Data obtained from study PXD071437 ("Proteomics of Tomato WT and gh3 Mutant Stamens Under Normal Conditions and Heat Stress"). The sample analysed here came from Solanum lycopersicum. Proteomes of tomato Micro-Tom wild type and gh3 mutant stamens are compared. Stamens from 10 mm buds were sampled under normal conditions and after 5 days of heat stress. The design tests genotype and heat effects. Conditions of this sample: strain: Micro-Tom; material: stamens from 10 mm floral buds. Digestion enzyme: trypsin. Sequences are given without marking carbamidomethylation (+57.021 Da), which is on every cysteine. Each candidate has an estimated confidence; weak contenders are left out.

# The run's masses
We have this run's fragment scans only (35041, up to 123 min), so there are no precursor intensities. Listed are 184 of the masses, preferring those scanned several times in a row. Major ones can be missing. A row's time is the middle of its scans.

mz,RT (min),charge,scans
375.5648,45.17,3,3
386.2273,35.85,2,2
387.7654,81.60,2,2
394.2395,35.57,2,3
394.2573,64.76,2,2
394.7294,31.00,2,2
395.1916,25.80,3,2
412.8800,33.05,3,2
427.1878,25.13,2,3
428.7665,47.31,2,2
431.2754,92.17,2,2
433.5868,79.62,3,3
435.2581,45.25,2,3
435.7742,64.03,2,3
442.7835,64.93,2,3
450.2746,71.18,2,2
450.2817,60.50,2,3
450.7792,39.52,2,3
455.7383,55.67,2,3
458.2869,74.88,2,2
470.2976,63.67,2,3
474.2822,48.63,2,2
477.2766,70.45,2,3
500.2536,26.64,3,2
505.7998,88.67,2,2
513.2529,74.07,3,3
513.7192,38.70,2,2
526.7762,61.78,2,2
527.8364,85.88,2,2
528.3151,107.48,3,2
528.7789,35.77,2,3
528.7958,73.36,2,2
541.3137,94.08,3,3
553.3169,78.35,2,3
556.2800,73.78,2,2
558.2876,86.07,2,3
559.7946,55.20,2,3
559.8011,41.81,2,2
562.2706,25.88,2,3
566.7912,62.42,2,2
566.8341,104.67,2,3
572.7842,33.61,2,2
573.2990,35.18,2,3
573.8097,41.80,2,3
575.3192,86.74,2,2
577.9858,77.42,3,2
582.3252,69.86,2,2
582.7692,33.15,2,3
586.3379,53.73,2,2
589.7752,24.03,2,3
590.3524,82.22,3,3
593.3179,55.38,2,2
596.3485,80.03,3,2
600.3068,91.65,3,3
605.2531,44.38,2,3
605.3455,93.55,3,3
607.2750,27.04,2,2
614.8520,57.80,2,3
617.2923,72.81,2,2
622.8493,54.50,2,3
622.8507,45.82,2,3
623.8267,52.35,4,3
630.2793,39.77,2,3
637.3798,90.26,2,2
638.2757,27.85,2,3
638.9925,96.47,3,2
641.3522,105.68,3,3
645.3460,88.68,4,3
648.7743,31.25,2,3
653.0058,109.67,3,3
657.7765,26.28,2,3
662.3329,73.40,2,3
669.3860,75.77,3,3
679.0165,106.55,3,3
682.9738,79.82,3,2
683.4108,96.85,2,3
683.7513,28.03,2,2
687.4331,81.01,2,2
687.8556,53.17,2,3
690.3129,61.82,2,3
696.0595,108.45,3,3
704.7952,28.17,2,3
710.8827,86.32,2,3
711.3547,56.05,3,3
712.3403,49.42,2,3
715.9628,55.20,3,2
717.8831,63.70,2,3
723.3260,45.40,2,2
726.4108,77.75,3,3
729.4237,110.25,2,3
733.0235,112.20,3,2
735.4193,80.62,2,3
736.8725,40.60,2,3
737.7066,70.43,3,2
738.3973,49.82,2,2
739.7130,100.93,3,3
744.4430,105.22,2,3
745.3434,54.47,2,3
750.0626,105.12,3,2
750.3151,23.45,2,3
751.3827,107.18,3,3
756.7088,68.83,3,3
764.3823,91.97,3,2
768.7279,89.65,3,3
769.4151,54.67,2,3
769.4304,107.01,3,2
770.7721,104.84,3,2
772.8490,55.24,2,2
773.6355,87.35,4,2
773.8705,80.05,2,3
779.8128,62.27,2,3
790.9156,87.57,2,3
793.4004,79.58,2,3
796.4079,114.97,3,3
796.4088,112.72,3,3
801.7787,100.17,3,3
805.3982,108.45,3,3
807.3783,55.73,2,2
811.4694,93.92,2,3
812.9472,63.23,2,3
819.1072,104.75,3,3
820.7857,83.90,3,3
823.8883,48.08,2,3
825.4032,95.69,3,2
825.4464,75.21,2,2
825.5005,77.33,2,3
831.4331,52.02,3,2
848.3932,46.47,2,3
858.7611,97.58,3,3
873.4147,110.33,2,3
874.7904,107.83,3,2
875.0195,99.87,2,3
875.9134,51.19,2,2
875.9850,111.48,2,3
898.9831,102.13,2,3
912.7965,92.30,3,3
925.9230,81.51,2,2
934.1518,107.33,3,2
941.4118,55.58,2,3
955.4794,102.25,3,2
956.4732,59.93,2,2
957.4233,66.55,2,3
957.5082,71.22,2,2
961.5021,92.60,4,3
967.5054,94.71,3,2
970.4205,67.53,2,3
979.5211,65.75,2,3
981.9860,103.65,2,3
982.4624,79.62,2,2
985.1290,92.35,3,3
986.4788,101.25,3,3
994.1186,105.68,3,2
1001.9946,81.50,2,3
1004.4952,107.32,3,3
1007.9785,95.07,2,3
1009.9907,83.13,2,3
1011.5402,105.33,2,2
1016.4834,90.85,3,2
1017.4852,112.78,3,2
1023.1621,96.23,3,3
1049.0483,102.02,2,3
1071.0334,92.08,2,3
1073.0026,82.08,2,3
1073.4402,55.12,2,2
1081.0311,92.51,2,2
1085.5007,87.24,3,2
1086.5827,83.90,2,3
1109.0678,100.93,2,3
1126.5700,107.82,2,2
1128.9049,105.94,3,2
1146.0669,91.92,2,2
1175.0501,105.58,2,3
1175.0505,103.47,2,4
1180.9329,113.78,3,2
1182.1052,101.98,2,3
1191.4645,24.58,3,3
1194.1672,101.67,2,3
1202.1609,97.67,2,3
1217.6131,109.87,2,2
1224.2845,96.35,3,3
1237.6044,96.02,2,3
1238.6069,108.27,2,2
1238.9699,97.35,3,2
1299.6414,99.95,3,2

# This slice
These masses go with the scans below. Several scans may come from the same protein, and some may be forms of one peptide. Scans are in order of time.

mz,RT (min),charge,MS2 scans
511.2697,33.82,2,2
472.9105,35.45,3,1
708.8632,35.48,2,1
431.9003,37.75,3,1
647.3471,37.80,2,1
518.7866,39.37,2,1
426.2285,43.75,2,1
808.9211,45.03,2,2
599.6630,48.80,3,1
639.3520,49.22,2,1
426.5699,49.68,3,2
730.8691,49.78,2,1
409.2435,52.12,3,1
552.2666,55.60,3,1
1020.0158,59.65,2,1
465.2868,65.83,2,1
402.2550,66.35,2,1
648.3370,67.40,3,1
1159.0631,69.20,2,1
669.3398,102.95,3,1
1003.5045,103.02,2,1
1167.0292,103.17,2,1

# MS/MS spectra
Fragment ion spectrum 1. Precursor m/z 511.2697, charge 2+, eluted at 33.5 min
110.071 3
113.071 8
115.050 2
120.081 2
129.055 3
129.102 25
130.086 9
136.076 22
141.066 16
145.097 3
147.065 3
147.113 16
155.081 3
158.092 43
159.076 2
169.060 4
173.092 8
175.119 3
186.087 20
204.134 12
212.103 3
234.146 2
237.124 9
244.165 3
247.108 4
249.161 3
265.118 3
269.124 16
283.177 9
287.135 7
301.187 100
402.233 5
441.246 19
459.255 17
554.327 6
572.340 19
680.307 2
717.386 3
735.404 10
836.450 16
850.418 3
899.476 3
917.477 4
Proposed sequence: NATYIGTPGK (99%)
Marked peaks: y3 301.187; a2 158.092; y1-H2O 129.102; Y immonium 136.076; b2 186.087; y5-H2O 441.246; y6 572.340; y5 459.255; b3-H2O 269.124; internal GT-H2O 141.066; y8 836.450; y1 147.113; y2 204.134; y7 735.404; y1-NH3 130.086; internal TY-CO 237.124; y3-H2O 283.177; internal AT 173.092; b3 287.135; y6-H2O 554.327; y4 402.233; b2-NH3 169.060; internal TY-H2O 247.108; y7-H2O 717.386; internal PG 155.081; internal TY 265.118; internal AT-CO 145.097; internal GT 159.076

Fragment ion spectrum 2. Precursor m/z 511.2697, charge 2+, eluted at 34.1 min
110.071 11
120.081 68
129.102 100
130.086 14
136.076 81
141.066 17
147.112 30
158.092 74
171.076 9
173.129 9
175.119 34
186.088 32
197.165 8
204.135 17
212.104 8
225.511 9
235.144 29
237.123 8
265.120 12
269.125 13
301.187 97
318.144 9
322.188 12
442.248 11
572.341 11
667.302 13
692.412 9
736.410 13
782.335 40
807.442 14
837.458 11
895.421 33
The same precursor as scan 1. The peaks in common include scan 1's b2, y1, y2, y3 and y6.
Proposed sequence: NATYIGTPGK (99%)
Marked peaks: y1-H2O 129.102; y3 301.187; Y immonium 136.076; a2 158.092; b2 186.088; y1 147.112; y2 204.135; y1-NH3 130.086; b3-H2O 269.125; internal TY 265.120; y6 572.341; internal TY-CO 237.123

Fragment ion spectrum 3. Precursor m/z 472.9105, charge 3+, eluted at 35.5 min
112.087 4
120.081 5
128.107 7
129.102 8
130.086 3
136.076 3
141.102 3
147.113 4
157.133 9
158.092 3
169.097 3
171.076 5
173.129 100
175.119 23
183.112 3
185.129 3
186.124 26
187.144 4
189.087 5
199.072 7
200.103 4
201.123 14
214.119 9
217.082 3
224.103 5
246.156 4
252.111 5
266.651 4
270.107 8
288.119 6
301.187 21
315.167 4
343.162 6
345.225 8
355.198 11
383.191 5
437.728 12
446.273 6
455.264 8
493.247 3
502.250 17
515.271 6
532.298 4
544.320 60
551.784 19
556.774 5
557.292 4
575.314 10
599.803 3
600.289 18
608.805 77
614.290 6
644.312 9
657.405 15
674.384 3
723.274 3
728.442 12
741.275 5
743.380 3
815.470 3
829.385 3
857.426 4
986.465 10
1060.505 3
Proposed sequence: SINVENVESNRR (99%)
Marked peaks: a2 173.129; y10(2+) 608.805; internal NV-CO 186.124; y1 175.119; y9(2+) 551.784; y10-NH3(2+) 600.289; y8(2+) 502.250; b2 201.123; y7(2+) 437.728; y8-NH3 986.465; y5-NH3 644.312; internal NV 214.119; internal ES-H2O 199.072; y4-NH3 515.271; internal NVE 343.162; internal ES-CO 189.087; y4 532.298; y7-NH3 857.426; y4(2+) 266.651; b3 315.167; R-NH3 immonium 112.087; y10-H2O(2+) 599.803; internal ES 217.082; y1-NH3 158.092; y6-NH3 743.380; b2-H2O 183.112; y8-H2O(2+) 493.247

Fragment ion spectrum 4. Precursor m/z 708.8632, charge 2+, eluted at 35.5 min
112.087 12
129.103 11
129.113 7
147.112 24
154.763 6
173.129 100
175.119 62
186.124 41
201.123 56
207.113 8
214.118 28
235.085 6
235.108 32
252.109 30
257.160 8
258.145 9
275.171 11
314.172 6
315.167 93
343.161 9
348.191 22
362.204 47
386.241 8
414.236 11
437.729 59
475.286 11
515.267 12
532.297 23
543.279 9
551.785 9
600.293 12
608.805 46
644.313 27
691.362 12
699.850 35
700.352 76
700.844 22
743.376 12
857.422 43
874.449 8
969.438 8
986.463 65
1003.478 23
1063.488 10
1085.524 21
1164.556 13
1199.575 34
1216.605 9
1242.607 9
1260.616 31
Same neutral mass as scan 3, at another charge and at about the same time. Recurring here: scan 3's b2, b3, y1, y4, y7(2+), y9(2+) and y10(2+).
Proposed sequence: SINVENVESNRR (99%)
Marked peaks: a2 173.129; b3 315.167; precursor-NH3(2+) 700.352; y8-NH3 986.463; y1 175.119; y7(2+) 437.729; b2 201.123; y10(2+) 608.805; y7-NH3 857.422; internal NV-CO 186.124; y10-NH3 1199.575; internal NV 214.118; y5-NH3 644.313; y4 532.297; y9-NH3 1085.524; y6-NH3 743.376; y10-NH3(2+) 600.293; y4-NH3 515.267; R-NH3 immonium 112.087; b4 414.236; b11 1242.607; y10 1216.605; internal NVE 343.161; b5 543.279; y9(2+) 551.785; y7 874.449; a4 386.241; R immonium 129.113

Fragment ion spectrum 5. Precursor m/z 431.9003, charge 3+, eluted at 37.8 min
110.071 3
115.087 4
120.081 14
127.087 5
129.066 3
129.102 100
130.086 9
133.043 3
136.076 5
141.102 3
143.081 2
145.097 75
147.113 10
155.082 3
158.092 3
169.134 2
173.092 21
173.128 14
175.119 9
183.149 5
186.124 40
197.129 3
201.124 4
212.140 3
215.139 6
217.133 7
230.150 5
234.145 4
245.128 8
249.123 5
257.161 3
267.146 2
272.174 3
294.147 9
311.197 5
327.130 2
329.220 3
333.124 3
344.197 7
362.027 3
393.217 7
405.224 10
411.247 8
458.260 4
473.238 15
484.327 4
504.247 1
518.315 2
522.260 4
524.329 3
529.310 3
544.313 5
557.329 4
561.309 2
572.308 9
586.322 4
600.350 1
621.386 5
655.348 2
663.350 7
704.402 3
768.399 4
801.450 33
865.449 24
Proposed sequence: TAAGKPFVEVM[Oxidation]K (99%)
Marked peaks: y1-H2O 129.102; a2 145.097; y7-CH4SO 801.450; y7 865.449; b2 173.092; internal PFVE 473.238; F immonium 120.081; y1 147.113; internal PFVEV 572.308; y1-NH3 130.086; y2 294.147; internal PFV 344.197; y3 393.217; y2-CH4SO 230.150; y4 522.260; y4-CH4SO 458.260; y6 768.399; y5-CH4SO 557.329; y6-CH4SO 704.402; internal AGK 257.161; y10-CH4SO(2+) 529.310; y3-CH4SO 329.220; b2-H2O 155.082; y10(2+) 561.309; y4-H2O 504.247

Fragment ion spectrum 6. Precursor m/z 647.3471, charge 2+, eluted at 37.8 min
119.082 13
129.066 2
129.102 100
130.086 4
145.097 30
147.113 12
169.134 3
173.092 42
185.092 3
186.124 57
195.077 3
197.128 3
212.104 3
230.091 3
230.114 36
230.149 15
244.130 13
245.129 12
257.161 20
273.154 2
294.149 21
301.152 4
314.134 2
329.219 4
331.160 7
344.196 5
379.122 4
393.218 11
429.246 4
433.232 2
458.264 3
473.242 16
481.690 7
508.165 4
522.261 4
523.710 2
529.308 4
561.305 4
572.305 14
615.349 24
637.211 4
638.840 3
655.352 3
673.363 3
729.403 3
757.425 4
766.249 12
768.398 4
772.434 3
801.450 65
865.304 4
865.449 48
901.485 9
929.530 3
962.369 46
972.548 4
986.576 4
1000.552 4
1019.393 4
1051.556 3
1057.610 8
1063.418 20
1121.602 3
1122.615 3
The same neutral mass as scan 5, in a different charge state and at about the same time. Recurring here: scan 5's b2, y1, y2, y3, y4, y6, y7 and y10(2+).
Proposed sequence: TAAGKPFVEVM[Oxidation]K (99%)
Marked peaks: y1-H2O 129.102; y7-CH4SO 801.450; y7 865.449; b2 173.092; a2 145.097; precursor-CH4SO(2+) 615.349; y2 294.149; internal AGK 257.161; internal PFVE 473.242; y2-CH4SO 230.149; internal PFVEV 572.305; b3 244.130; y1 147.113; y3 393.218; b9 901.485; y10-CH4SO 1057.610; internal PFV 344.196; b4 301.152; y10(2+) 561.305; y4 522.261; b5 429.246; y1-NH3 130.086; y6 768.398; y3-CH4SO 329.219; y9-CH4SO 986.576; y10-CH4SO(2+) 529.308; b10 1000.552; a10 972.548; precursor-NH3(2+) 638.840; b7-H2O 655.352; b7 673.363; y10 M+1 1122.615; y4-CH4SO 458.264; b8 772.434; y10 1121.602; y7(2+) 433.232; a4 273.154

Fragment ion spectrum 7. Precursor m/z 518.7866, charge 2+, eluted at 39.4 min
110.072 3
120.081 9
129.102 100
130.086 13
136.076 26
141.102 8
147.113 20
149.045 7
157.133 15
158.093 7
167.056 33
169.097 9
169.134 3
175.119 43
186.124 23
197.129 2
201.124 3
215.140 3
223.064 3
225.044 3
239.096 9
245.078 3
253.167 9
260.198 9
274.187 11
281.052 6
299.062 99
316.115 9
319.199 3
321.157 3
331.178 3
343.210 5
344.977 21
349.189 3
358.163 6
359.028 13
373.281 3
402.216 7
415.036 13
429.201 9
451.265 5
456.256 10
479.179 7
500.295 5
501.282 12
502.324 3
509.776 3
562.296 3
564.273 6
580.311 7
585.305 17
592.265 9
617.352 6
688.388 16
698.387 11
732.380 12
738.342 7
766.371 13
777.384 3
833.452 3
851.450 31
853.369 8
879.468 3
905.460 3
Proposed sequence: GKYADELIK (99%)
Marked peaks: y1-H2O 129.102; y7 851.450; Y immonium 136.076; b2 186.124; y1 147.113; y6 688.388; y1-NH3 130.086; internal ADE 316.115; y2 260.198; b2-NH3 169.097; internal ADEL 429.201; internal YADE 479.179; b4-H2O 402.216; y5 617.352; internal DEL 358.163; b3-H2O 331.178; b3 349.189; y4 502.324; b7 777.384; y3 373.281

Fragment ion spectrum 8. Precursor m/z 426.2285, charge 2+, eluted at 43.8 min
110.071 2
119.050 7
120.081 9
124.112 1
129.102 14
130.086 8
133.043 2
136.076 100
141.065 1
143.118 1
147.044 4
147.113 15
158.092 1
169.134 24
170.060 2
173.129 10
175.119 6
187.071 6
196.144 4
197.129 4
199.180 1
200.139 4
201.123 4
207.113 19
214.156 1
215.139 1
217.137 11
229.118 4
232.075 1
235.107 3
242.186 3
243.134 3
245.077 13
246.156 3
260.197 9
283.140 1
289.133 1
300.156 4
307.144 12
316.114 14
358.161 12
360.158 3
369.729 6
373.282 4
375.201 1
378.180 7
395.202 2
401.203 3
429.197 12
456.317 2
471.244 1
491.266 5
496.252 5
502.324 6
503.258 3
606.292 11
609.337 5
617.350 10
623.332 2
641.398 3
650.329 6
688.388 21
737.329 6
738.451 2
Against scan 7, this peptide measures about 185.12 Da lighter. Shared peaks include scan 7's y1, y2, y3, y4, y5 and y6.
Proposed sequence: YADELIK (90%) or YADEILK (10%)
The I/L forms fit the peaks equally well.
Marked peaks for the leading candidate: Y immonium 136.076; y6 688.388; a2 207.113; y1 147.113; internal ADE 316.114; y1-H2O 129.102; internal DE 245.077; internal DEL 358.161; internal ADEL 429.197; y5 617.350; y2 260.197; y1-NH3 130.086; internal AD 187.071; y4 502.324; y3 373.282; internal EL 243.134; b2 235.107; y2-H2O 242.186; internal EL-CO 215.139; internal DELI 471.244

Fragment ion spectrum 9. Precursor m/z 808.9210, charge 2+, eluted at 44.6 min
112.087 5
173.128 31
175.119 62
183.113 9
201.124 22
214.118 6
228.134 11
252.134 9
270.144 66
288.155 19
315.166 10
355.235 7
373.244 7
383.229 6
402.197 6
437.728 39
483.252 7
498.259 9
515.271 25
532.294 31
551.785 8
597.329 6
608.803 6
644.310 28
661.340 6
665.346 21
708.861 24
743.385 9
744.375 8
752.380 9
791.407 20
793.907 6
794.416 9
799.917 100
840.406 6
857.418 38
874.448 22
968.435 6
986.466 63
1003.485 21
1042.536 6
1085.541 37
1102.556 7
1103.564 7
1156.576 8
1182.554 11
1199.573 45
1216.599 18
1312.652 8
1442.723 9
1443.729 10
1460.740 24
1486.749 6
Against scan 4, this peptide measures about 200.12 Da heavier. Shared peaks include scan 4's y1, y4, y7, y7(2+), y9(2+), y10 and y10(2+). Moved by the same mass: that scan's b5 to 743.385 (b7 here), b11 to 1442.723 (b13 here).
Proposed sequence: LSSINVENVESNRR (99%)
Marked peaks: precursor-H2O(2+) 799.917; b3-H2O 270.144; y8-NH3 986.466; y1 175.119; y10-NH3 1199.573; y7(2+) 437.728; y7-NH3 857.418; b10 1085.541; y4 532.294; a2 173.128; y5-NH3 644.310; y4-NH3 515.271; y12(2+) 708.861; y7 874.448; b2 201.124; y8 1003.485; y11(2+) 665.346; b3 288.155; y10 1216.599; internal IN 228.134; internal SIN 315.166; b13 M+1 1443.729; b13 1442.723; b2-H2O 183.113; y13(2+) 752.380; b5-NH3 498.259; b7 743.385; y9(2+) 551.785; y11-NH3 1312.652; y9 M+1 1103.564; y9 1102.556; y5 661.340; y10(2+) 608.803; b6-NH3 597.329; b4-H2O 383.229; internal SSIN 402.197; internal NV 214.118; b8-NH3 840.406; R-NH3 immonium 112.087

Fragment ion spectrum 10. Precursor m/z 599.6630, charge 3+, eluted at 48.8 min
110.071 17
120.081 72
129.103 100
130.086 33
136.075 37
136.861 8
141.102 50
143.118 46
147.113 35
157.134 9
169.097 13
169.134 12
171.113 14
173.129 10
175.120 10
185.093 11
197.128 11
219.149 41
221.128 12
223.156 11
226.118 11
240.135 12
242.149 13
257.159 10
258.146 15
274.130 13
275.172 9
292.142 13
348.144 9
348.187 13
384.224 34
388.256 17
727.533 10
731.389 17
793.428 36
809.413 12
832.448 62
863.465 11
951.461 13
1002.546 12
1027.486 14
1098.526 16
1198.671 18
Proposed sequence: APSNTKPVAVTDEVLQK (99%)
Marked peaks: y1-H2O 129.103; y7 832.448; a2 141.102; y1 147.113; y1-NH3 130.086; y11 1198.671; y3 388.256; y6 731.389; y2-NH3 258.146; b2 169.097; y9 1002.546; y16(2+) 863.465; y2-H2O 257.159; y2 275.172

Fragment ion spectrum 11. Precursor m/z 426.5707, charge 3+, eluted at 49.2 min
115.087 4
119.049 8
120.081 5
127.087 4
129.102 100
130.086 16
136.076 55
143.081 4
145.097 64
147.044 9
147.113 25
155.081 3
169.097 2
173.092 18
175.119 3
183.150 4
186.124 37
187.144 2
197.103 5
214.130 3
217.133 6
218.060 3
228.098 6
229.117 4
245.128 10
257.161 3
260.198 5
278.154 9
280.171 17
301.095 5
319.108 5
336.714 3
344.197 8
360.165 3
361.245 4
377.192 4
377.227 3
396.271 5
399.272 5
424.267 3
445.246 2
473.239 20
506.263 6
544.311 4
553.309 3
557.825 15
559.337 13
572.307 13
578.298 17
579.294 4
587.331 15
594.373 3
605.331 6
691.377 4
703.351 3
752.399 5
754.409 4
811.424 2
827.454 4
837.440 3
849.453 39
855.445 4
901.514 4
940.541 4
Relative to scan 5, the neutral mass is about 15.99 Da lighter. The peaks in common include scan 5's b2 and y1. Shifted by that mass: scan 5's y2 to 278.154, y3 to 377.227, y4 to 506.263, y6 to 752.399, y7 to 849.453.
Proposed sequence: TAAGKPFVEVMK (99%)
Marked peaks: y1-H2O 129.102; a2 145.097; y7 849.453; y1 147.113; internal PFVE 473.239; b2 173.092; y1-NH3 130.086; internal PFVEV 572.307; y2 278.154; internal PFV 344.197; y5 605.331; y4 506.263; y6 752.399; F immonium 120.081; internal PFVEVM 703.351; y3 377.227; b2-H2O 155.081; y10(2+) 553.309; internal AGK 257.161
Probably co-isolated: YGRPLLGCTIK [z=3] - y2 260.198; y3 361.245; b3 377.192; y5 578.298; b5 587.331; y6 691.377; y8 901.514

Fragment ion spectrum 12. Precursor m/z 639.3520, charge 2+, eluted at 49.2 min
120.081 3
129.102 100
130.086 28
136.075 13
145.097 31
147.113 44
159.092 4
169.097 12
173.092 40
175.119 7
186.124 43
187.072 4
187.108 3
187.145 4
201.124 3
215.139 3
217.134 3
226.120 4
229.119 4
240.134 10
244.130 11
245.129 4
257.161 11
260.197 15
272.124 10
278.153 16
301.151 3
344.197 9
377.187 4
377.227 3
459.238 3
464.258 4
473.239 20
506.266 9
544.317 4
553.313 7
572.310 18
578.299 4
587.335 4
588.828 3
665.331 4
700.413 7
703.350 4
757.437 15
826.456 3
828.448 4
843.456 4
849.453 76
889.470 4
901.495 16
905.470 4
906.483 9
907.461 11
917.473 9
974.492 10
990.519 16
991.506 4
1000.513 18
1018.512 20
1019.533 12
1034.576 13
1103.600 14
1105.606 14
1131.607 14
The same neutral mass as scan 11, in a different charge state and at about the same time. Recurring here: scan 11's b2, y1, y2, y3, y4, y7 and y10(2+).
Proposed sequence: TAAGKPFVEVMK (99%)
Marked peaks: y1-H2O 129.102; y7 849.453; y1 147.113; internal GK 186.124; b2 173.092; a2 145.097; y1-NH3 130.086; internal PFVE 473.239; internal PFVEV 572.310; b9 901.495; y2 278.153; y10 1105.606; b11 1131.607; a11 1103.600; y9 1034.576; b3 244.130; internal AGK 257.161; y4 506.266; internal PFV 344.197; y10(2+) 553.313; internal PFVEVM 703.350; internal VE 229.119; b3-H2O 226.120; internal PF 245.129; internal PF-CO 217.134; internal VE-CO 201.124; y3 377.227; y11(2+) 588.828; F immonium 120.081; b4 301.151

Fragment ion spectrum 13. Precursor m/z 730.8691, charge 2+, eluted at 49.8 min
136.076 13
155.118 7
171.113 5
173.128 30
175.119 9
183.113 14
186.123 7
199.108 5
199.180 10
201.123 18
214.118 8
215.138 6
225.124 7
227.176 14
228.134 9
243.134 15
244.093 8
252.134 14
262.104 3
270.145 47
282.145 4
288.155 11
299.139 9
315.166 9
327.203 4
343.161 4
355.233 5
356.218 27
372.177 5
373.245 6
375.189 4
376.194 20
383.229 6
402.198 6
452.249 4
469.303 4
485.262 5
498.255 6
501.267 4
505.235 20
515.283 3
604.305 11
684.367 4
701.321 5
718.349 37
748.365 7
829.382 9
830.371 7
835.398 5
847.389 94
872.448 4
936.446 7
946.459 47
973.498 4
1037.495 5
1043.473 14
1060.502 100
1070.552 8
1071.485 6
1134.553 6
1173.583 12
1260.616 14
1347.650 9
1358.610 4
Relative to scan 9, this peptide measures about 156.10 Da lighter. The peaks in common include that scan's b2, b3 and y1. Shifted by that mass: scan 9's y4 to 376.194 (y3 here), y5 to 505.235 (y4 here), y7 to 718.349 (y6 here), y8 to 847.389 (y7 here), y9 to 946.459 (y8 here).
Proposed sequence: LSSINVENVESNR (99%)
Marked peaks: y9 1060.502; y7 847.389; y8 946.459; b3-H2O 270.145; y6 718.349; a2 173.128; y4 505.235; y3 376.194; b2 201.123; y11 1260.616; b2-H2O 183.113; y9-NH3 1043.473; y10 1173.583; y5 604.305; b3 288.155; internal IN 228.134; internal SIN 315.166; y1 175.119; y7-H2O 829.382; y12 1347.650; internal EN 244.093; internal NV 214.118; internal NV-CO 186.123; y7-NH3 830.371; b5-NH3 498.255; internal SSIN 402.198; b4-H2O 383.229; y6-NH3 701.321; internal NVE 343.161; internal INV 327.203; b5 515.283

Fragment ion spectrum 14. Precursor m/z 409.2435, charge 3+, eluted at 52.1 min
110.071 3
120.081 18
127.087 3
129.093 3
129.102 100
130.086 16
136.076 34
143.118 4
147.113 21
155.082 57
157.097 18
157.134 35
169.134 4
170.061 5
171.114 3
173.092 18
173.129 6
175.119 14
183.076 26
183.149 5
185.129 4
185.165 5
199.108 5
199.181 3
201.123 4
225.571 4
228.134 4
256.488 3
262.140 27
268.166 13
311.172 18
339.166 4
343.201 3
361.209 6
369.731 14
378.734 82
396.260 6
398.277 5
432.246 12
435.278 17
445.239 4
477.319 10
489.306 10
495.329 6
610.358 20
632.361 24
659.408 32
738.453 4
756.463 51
Proposed sequence: EAGVLPGIKVDK (99%)
Marked peaks: y1-H2O 129.102; y7(2+) 378.734; internal PG 155.082; y7 756.463; y6 659.408; y2 262.140; b2-H2O 183.076; y1 147.113; internal PGIKVD 610.358; internal GV 157.097; a2 173.092; y8(2+) 435.278; y1-NH3 130.086; y7-H2O(2+) 369.731; internal LPG 268.166; y4 489.306; internal PGIKV 495.329; y3 361.209; internal PGIK 396.260; internal GIKV 398.277; b4-H2O 339.166; internal AGV 228.134; y7-H2O 738.453; internal GI-CO 143.118; internal PG-CO 127.087; internal GI 171.114; y3-H2O 343.201

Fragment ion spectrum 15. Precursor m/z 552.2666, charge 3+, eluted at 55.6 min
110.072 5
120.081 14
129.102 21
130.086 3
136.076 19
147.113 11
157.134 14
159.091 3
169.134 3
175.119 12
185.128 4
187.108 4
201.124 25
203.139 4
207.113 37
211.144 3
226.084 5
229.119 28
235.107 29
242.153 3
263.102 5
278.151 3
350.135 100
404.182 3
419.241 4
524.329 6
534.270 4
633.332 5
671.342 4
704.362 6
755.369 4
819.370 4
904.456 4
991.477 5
Proposed sequence: no peptide assigned

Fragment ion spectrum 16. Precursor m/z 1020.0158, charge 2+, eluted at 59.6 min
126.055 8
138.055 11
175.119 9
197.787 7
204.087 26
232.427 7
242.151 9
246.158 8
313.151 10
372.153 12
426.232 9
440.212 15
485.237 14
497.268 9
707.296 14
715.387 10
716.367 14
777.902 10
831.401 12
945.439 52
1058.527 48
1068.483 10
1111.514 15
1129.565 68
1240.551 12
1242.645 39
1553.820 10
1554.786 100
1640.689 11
Proposed sequence: IGANEPSQLAINDNAN[Deamidated]GLAR (75%) or IGANEPSQLAINDN[Deamidated]ANGLAR (20%)
The fragments leave the site open.
Marked peaks for the leading candidate: y15 1554.786; y11 1129.565; y9 945.439; y10 1058.527; y12 1242.645; y7 716.367; b5 485.237; internal GANE 372.153; y8 831.401; internal PSQ 313.151; y15(2+) 777.902; b3 242.151; y1 175.119; y2 246.158

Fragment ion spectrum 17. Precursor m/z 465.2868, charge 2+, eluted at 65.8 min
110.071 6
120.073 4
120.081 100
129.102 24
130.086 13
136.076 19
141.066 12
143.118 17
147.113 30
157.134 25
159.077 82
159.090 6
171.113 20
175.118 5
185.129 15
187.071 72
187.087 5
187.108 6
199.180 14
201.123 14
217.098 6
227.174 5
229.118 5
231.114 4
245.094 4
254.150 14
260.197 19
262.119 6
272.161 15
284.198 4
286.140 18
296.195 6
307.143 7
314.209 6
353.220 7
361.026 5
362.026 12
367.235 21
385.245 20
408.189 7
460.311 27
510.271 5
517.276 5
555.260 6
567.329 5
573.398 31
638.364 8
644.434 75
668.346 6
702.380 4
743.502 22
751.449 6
Proposed sequence: DAVAISLIK (99%)
Marked peaks: a2 159.077; y6 644.434; b2 187.071; y5 573.398; y1 147.113; y4 460.311; internal AI-CO 157.134; y1-H2O 129.102; y7 743.502; internal AISL 385.245; internal AV 171.113; y2 260.197; b3 286.140; internal AV-CO 143.118; internal AIS 272.161; internal AI 185.129; internal LI-CO 199.180; internal AIS-H2O 254.150; internal IS 201.123; y1-NH3 130.086; y6-NH3(2+) 314.209; internal LI 227.174; internal VAI 284.198

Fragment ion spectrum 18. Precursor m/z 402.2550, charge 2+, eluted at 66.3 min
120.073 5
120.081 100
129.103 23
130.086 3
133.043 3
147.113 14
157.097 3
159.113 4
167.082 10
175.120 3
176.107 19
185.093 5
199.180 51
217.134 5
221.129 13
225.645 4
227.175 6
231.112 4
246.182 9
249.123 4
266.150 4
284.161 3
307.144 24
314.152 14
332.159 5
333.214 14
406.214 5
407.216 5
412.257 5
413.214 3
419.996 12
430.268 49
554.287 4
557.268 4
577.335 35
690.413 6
Proposed sequence: LLFPSVK (99%)
Marked peaks: F immonium 120.081; a2 199.180; y4 430.268; y5 577.335; y1-H2O 129.103; internal FPS-H2O 314.152; y3 333.214; y1 147.113; internal PS-H2O 167.082; y2 246.182; b2 227.175; y6 690.413; internal PS 185.093; y4-H2O 412.257; internal FPS 332.159; internal PSV-H2O 266.150; y1-NH3 130.086; internal PSV 284.161; internal PS-CO 157.097

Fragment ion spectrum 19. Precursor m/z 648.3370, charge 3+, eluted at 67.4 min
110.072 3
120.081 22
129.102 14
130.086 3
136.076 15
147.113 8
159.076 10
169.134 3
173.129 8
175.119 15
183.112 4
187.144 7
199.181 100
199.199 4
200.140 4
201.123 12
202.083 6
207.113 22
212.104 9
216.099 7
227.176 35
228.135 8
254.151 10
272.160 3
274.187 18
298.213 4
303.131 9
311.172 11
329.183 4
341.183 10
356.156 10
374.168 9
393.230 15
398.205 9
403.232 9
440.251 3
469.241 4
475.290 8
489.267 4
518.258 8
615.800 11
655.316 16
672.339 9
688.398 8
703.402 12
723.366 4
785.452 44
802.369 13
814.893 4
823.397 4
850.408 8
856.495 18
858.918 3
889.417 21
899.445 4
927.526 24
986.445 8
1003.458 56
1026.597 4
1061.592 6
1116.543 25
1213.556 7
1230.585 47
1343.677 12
Proposed sequence: LIASNTLNINSFHDEVR (99%)
Marked peaks: a2 199.181; y8 1003.458; y10 1230.585; b2 227.176; y9 1116.543; F immonium 120.081; y7 889.417; y2 274.187; y5 655.316; y1 175.119; y11 1343.677; internal NTL-H2O 311.172; y10(2+) 615.800; internal IAS-H2O 254.151; internal AS 159.076; internal SNT 303.131; internal ASNT 374.168; y11(2+) 672.339; y3 403.232; internal LN 228.135; y4 518.258; y15-NH3(2+) 850.408; y10-NH3 1213.556; internal NT 216.099; internal SN 202.083; internal LN-CO 200.140; y14(2+) 823.397; internal NTL 329.183; y14-NH3(2+) 814.893; b3 298.213; y15(2+) 858.918; H immonium 110.072; internal IAS 272.160

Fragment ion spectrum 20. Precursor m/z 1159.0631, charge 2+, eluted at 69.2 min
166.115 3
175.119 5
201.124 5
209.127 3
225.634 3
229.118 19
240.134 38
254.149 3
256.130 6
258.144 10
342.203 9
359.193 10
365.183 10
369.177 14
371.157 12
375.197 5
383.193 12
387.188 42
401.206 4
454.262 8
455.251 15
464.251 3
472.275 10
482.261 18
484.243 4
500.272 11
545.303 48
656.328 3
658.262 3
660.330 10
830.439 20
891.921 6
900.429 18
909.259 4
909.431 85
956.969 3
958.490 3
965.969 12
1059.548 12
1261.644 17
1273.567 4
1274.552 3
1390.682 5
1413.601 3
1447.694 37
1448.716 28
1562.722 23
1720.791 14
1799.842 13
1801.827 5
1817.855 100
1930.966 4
Proposed sequence: GTVELPGTDGETTTQGLDGLAER (99%)
Marked peaks: y18 1817.855; y18(2+) 909.431; y5 545.303; b4 387.188; b3-H2O 240.134; y14 1447.694; y15 1562.722; y8 830.439; internal VE 229.118; b5-H2O 482.261; y18-H2O(2+) 900.429; y12 1261.644; b4-H2O 369.177; y17 1720.791; y18-H2O 1799.842; y10 1059.548; y19(2+) 965.969; internal PGTD 371.157; b5 500.272; a5 472.275; a4 359.193; b3 258.144; y6 660.330; internal VEL 342.203; internal PGT 256.130; y1 175.119; internal TV 201.124; y3 375.197; y13 1390.682; y19 1930.966; y19-H2O(2+) 956.969; y9 958.490

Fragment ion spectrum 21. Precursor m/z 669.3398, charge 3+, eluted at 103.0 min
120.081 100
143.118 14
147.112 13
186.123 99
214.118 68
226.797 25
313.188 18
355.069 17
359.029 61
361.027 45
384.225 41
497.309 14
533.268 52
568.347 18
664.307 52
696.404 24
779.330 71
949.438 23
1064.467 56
Proposed sequence: NVVALAAGFVDGLDMGNNTK (99%)
Marked peaks: F immonium 120.081; a2 186.123; y7 779.330; b2 214.118; y10 1064.467; y5 533.268; y6 664.307; b4 384.225; b8 696.404; y9 949.438; b6 568.347; b3 313.188; b5 497.309; y1 147.112

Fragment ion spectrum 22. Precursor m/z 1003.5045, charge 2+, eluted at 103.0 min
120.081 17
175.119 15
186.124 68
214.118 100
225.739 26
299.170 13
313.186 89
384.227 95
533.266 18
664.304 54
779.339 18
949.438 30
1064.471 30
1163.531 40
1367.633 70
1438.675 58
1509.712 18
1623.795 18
Same neutral mass as scan 21, in a different charge state and at about the same time. The peaks in common include that scan's b2, b3, b4, y5, y6, y7, y9 and y10.
Proposed sequence: NVVALAAGFVDGLDMGNNTK (99%)
Marked peaks: b2 214.118; b4 384.227; b3 313.186; y13 1367.633; a2 186.124; y14 1438.675; y6 664.304; y11 1163.531; y9 949.438; y10 1064.471; y7 779.339; y15 1509.712; y5 533.266; F immonium 120.081

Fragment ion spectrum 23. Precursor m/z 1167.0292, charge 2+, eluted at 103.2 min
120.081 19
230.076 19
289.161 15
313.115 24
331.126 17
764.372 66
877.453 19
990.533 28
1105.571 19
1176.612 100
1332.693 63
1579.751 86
Proposed sequence: DNTFFESCGVADLITTCLGGR (99%)
Marked peaks: y11 1176.612; y15 1579.751; y7 764.372; y13 1332.693; y9 990.533; b3-H2O 313.115; y8 877.453; F immonium 120.081; y10 1105.571; b2 230.076; b3 331.126; y3 289.161

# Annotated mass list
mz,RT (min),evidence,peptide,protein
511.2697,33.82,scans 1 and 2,NATYIGTPGK,FBA7
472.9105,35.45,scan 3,SINVENVESNRR,FBA7
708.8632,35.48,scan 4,SINVENVESNRR,FBA7
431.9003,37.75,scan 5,TAAGKPFVEVM[Oxidation]K,FBA7
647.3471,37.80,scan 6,TAAGKPFVEVM[Oxidation]K,FBA7
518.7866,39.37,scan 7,GKYADELIK,FBA7
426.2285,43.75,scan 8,YADELIK,FBA7
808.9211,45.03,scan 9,LSSINVENVESNRR,FBA7
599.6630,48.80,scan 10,APSNTKPVAVTDEVLQK,Glycerol-3-phosphate dehydrogenase [NAD(+)] (A0A3Q7F144)
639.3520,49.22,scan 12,TAAGKPFVEVMK,FBA7
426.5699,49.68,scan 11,TAAGKPFVEVMK,FBA7
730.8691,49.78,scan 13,LSSINVENVESNR,FBA7
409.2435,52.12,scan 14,EAGVLPGIKVDK,FBA7
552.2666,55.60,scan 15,unknown,-
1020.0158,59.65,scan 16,IGANEPSQLAINDNAN[Deamidated]GLAR (site uncertain),FBA7
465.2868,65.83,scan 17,DAVAISLIK,Glycerol-3-phosphate dehydrogenase [NAD(+)] (A0A3Q7F144)
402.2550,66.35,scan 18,LLFPSVK,Glycerol-3-phosphate dehydrogenase [NAD(+)] (A0A3Q7F144)
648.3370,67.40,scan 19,LIASNTLNINSFHDEVR,Glycerol-3-phosphate dehydrogenase [NAD(+)] (A0A3Q7F144)
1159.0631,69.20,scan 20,GTVELPGTDGETTTQGLDGLAER,FBA7
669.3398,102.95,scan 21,NVVALAAGFVDGLDMGNNTK,Glycerol-3-phosphate dehydrogenase [NAD(+)] (A0A3Q7F144)
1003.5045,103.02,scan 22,NVVALAAGFVDGLDMGNNTK,Glycerol-3-phosphate dehydrogenase [NAD(+)] (A0A3Q7F144)
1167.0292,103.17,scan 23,DNTFFESCGVADLITTCLGGR,Glycerol-3-phosphate dehydrogenase [NAD(+)] (A0A3Q7F144)

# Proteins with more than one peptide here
- Scans 1, 2, 3, 4, 5, 6, 7, 8, 9, 11, 12, 13, 14, 16 and 20: 10 peptides of Fructose-bisphosphate aldolase (FBA7, A0A3Q7HX95). These scans cover residues 6-24, 40-53, 83-129 and 149-168 of its 358 residues.
- Scans 10, 17, 18, 19, 21, 22 and 23: 6 peptides of Glycerol-3-phosphate dehydrogenase [NAD(+)] (LOC101253049, A0A3Q7F144). These scans cover residues 2-18, 36-52, 128-136, 222-241 and 258-285 of its 369 residues.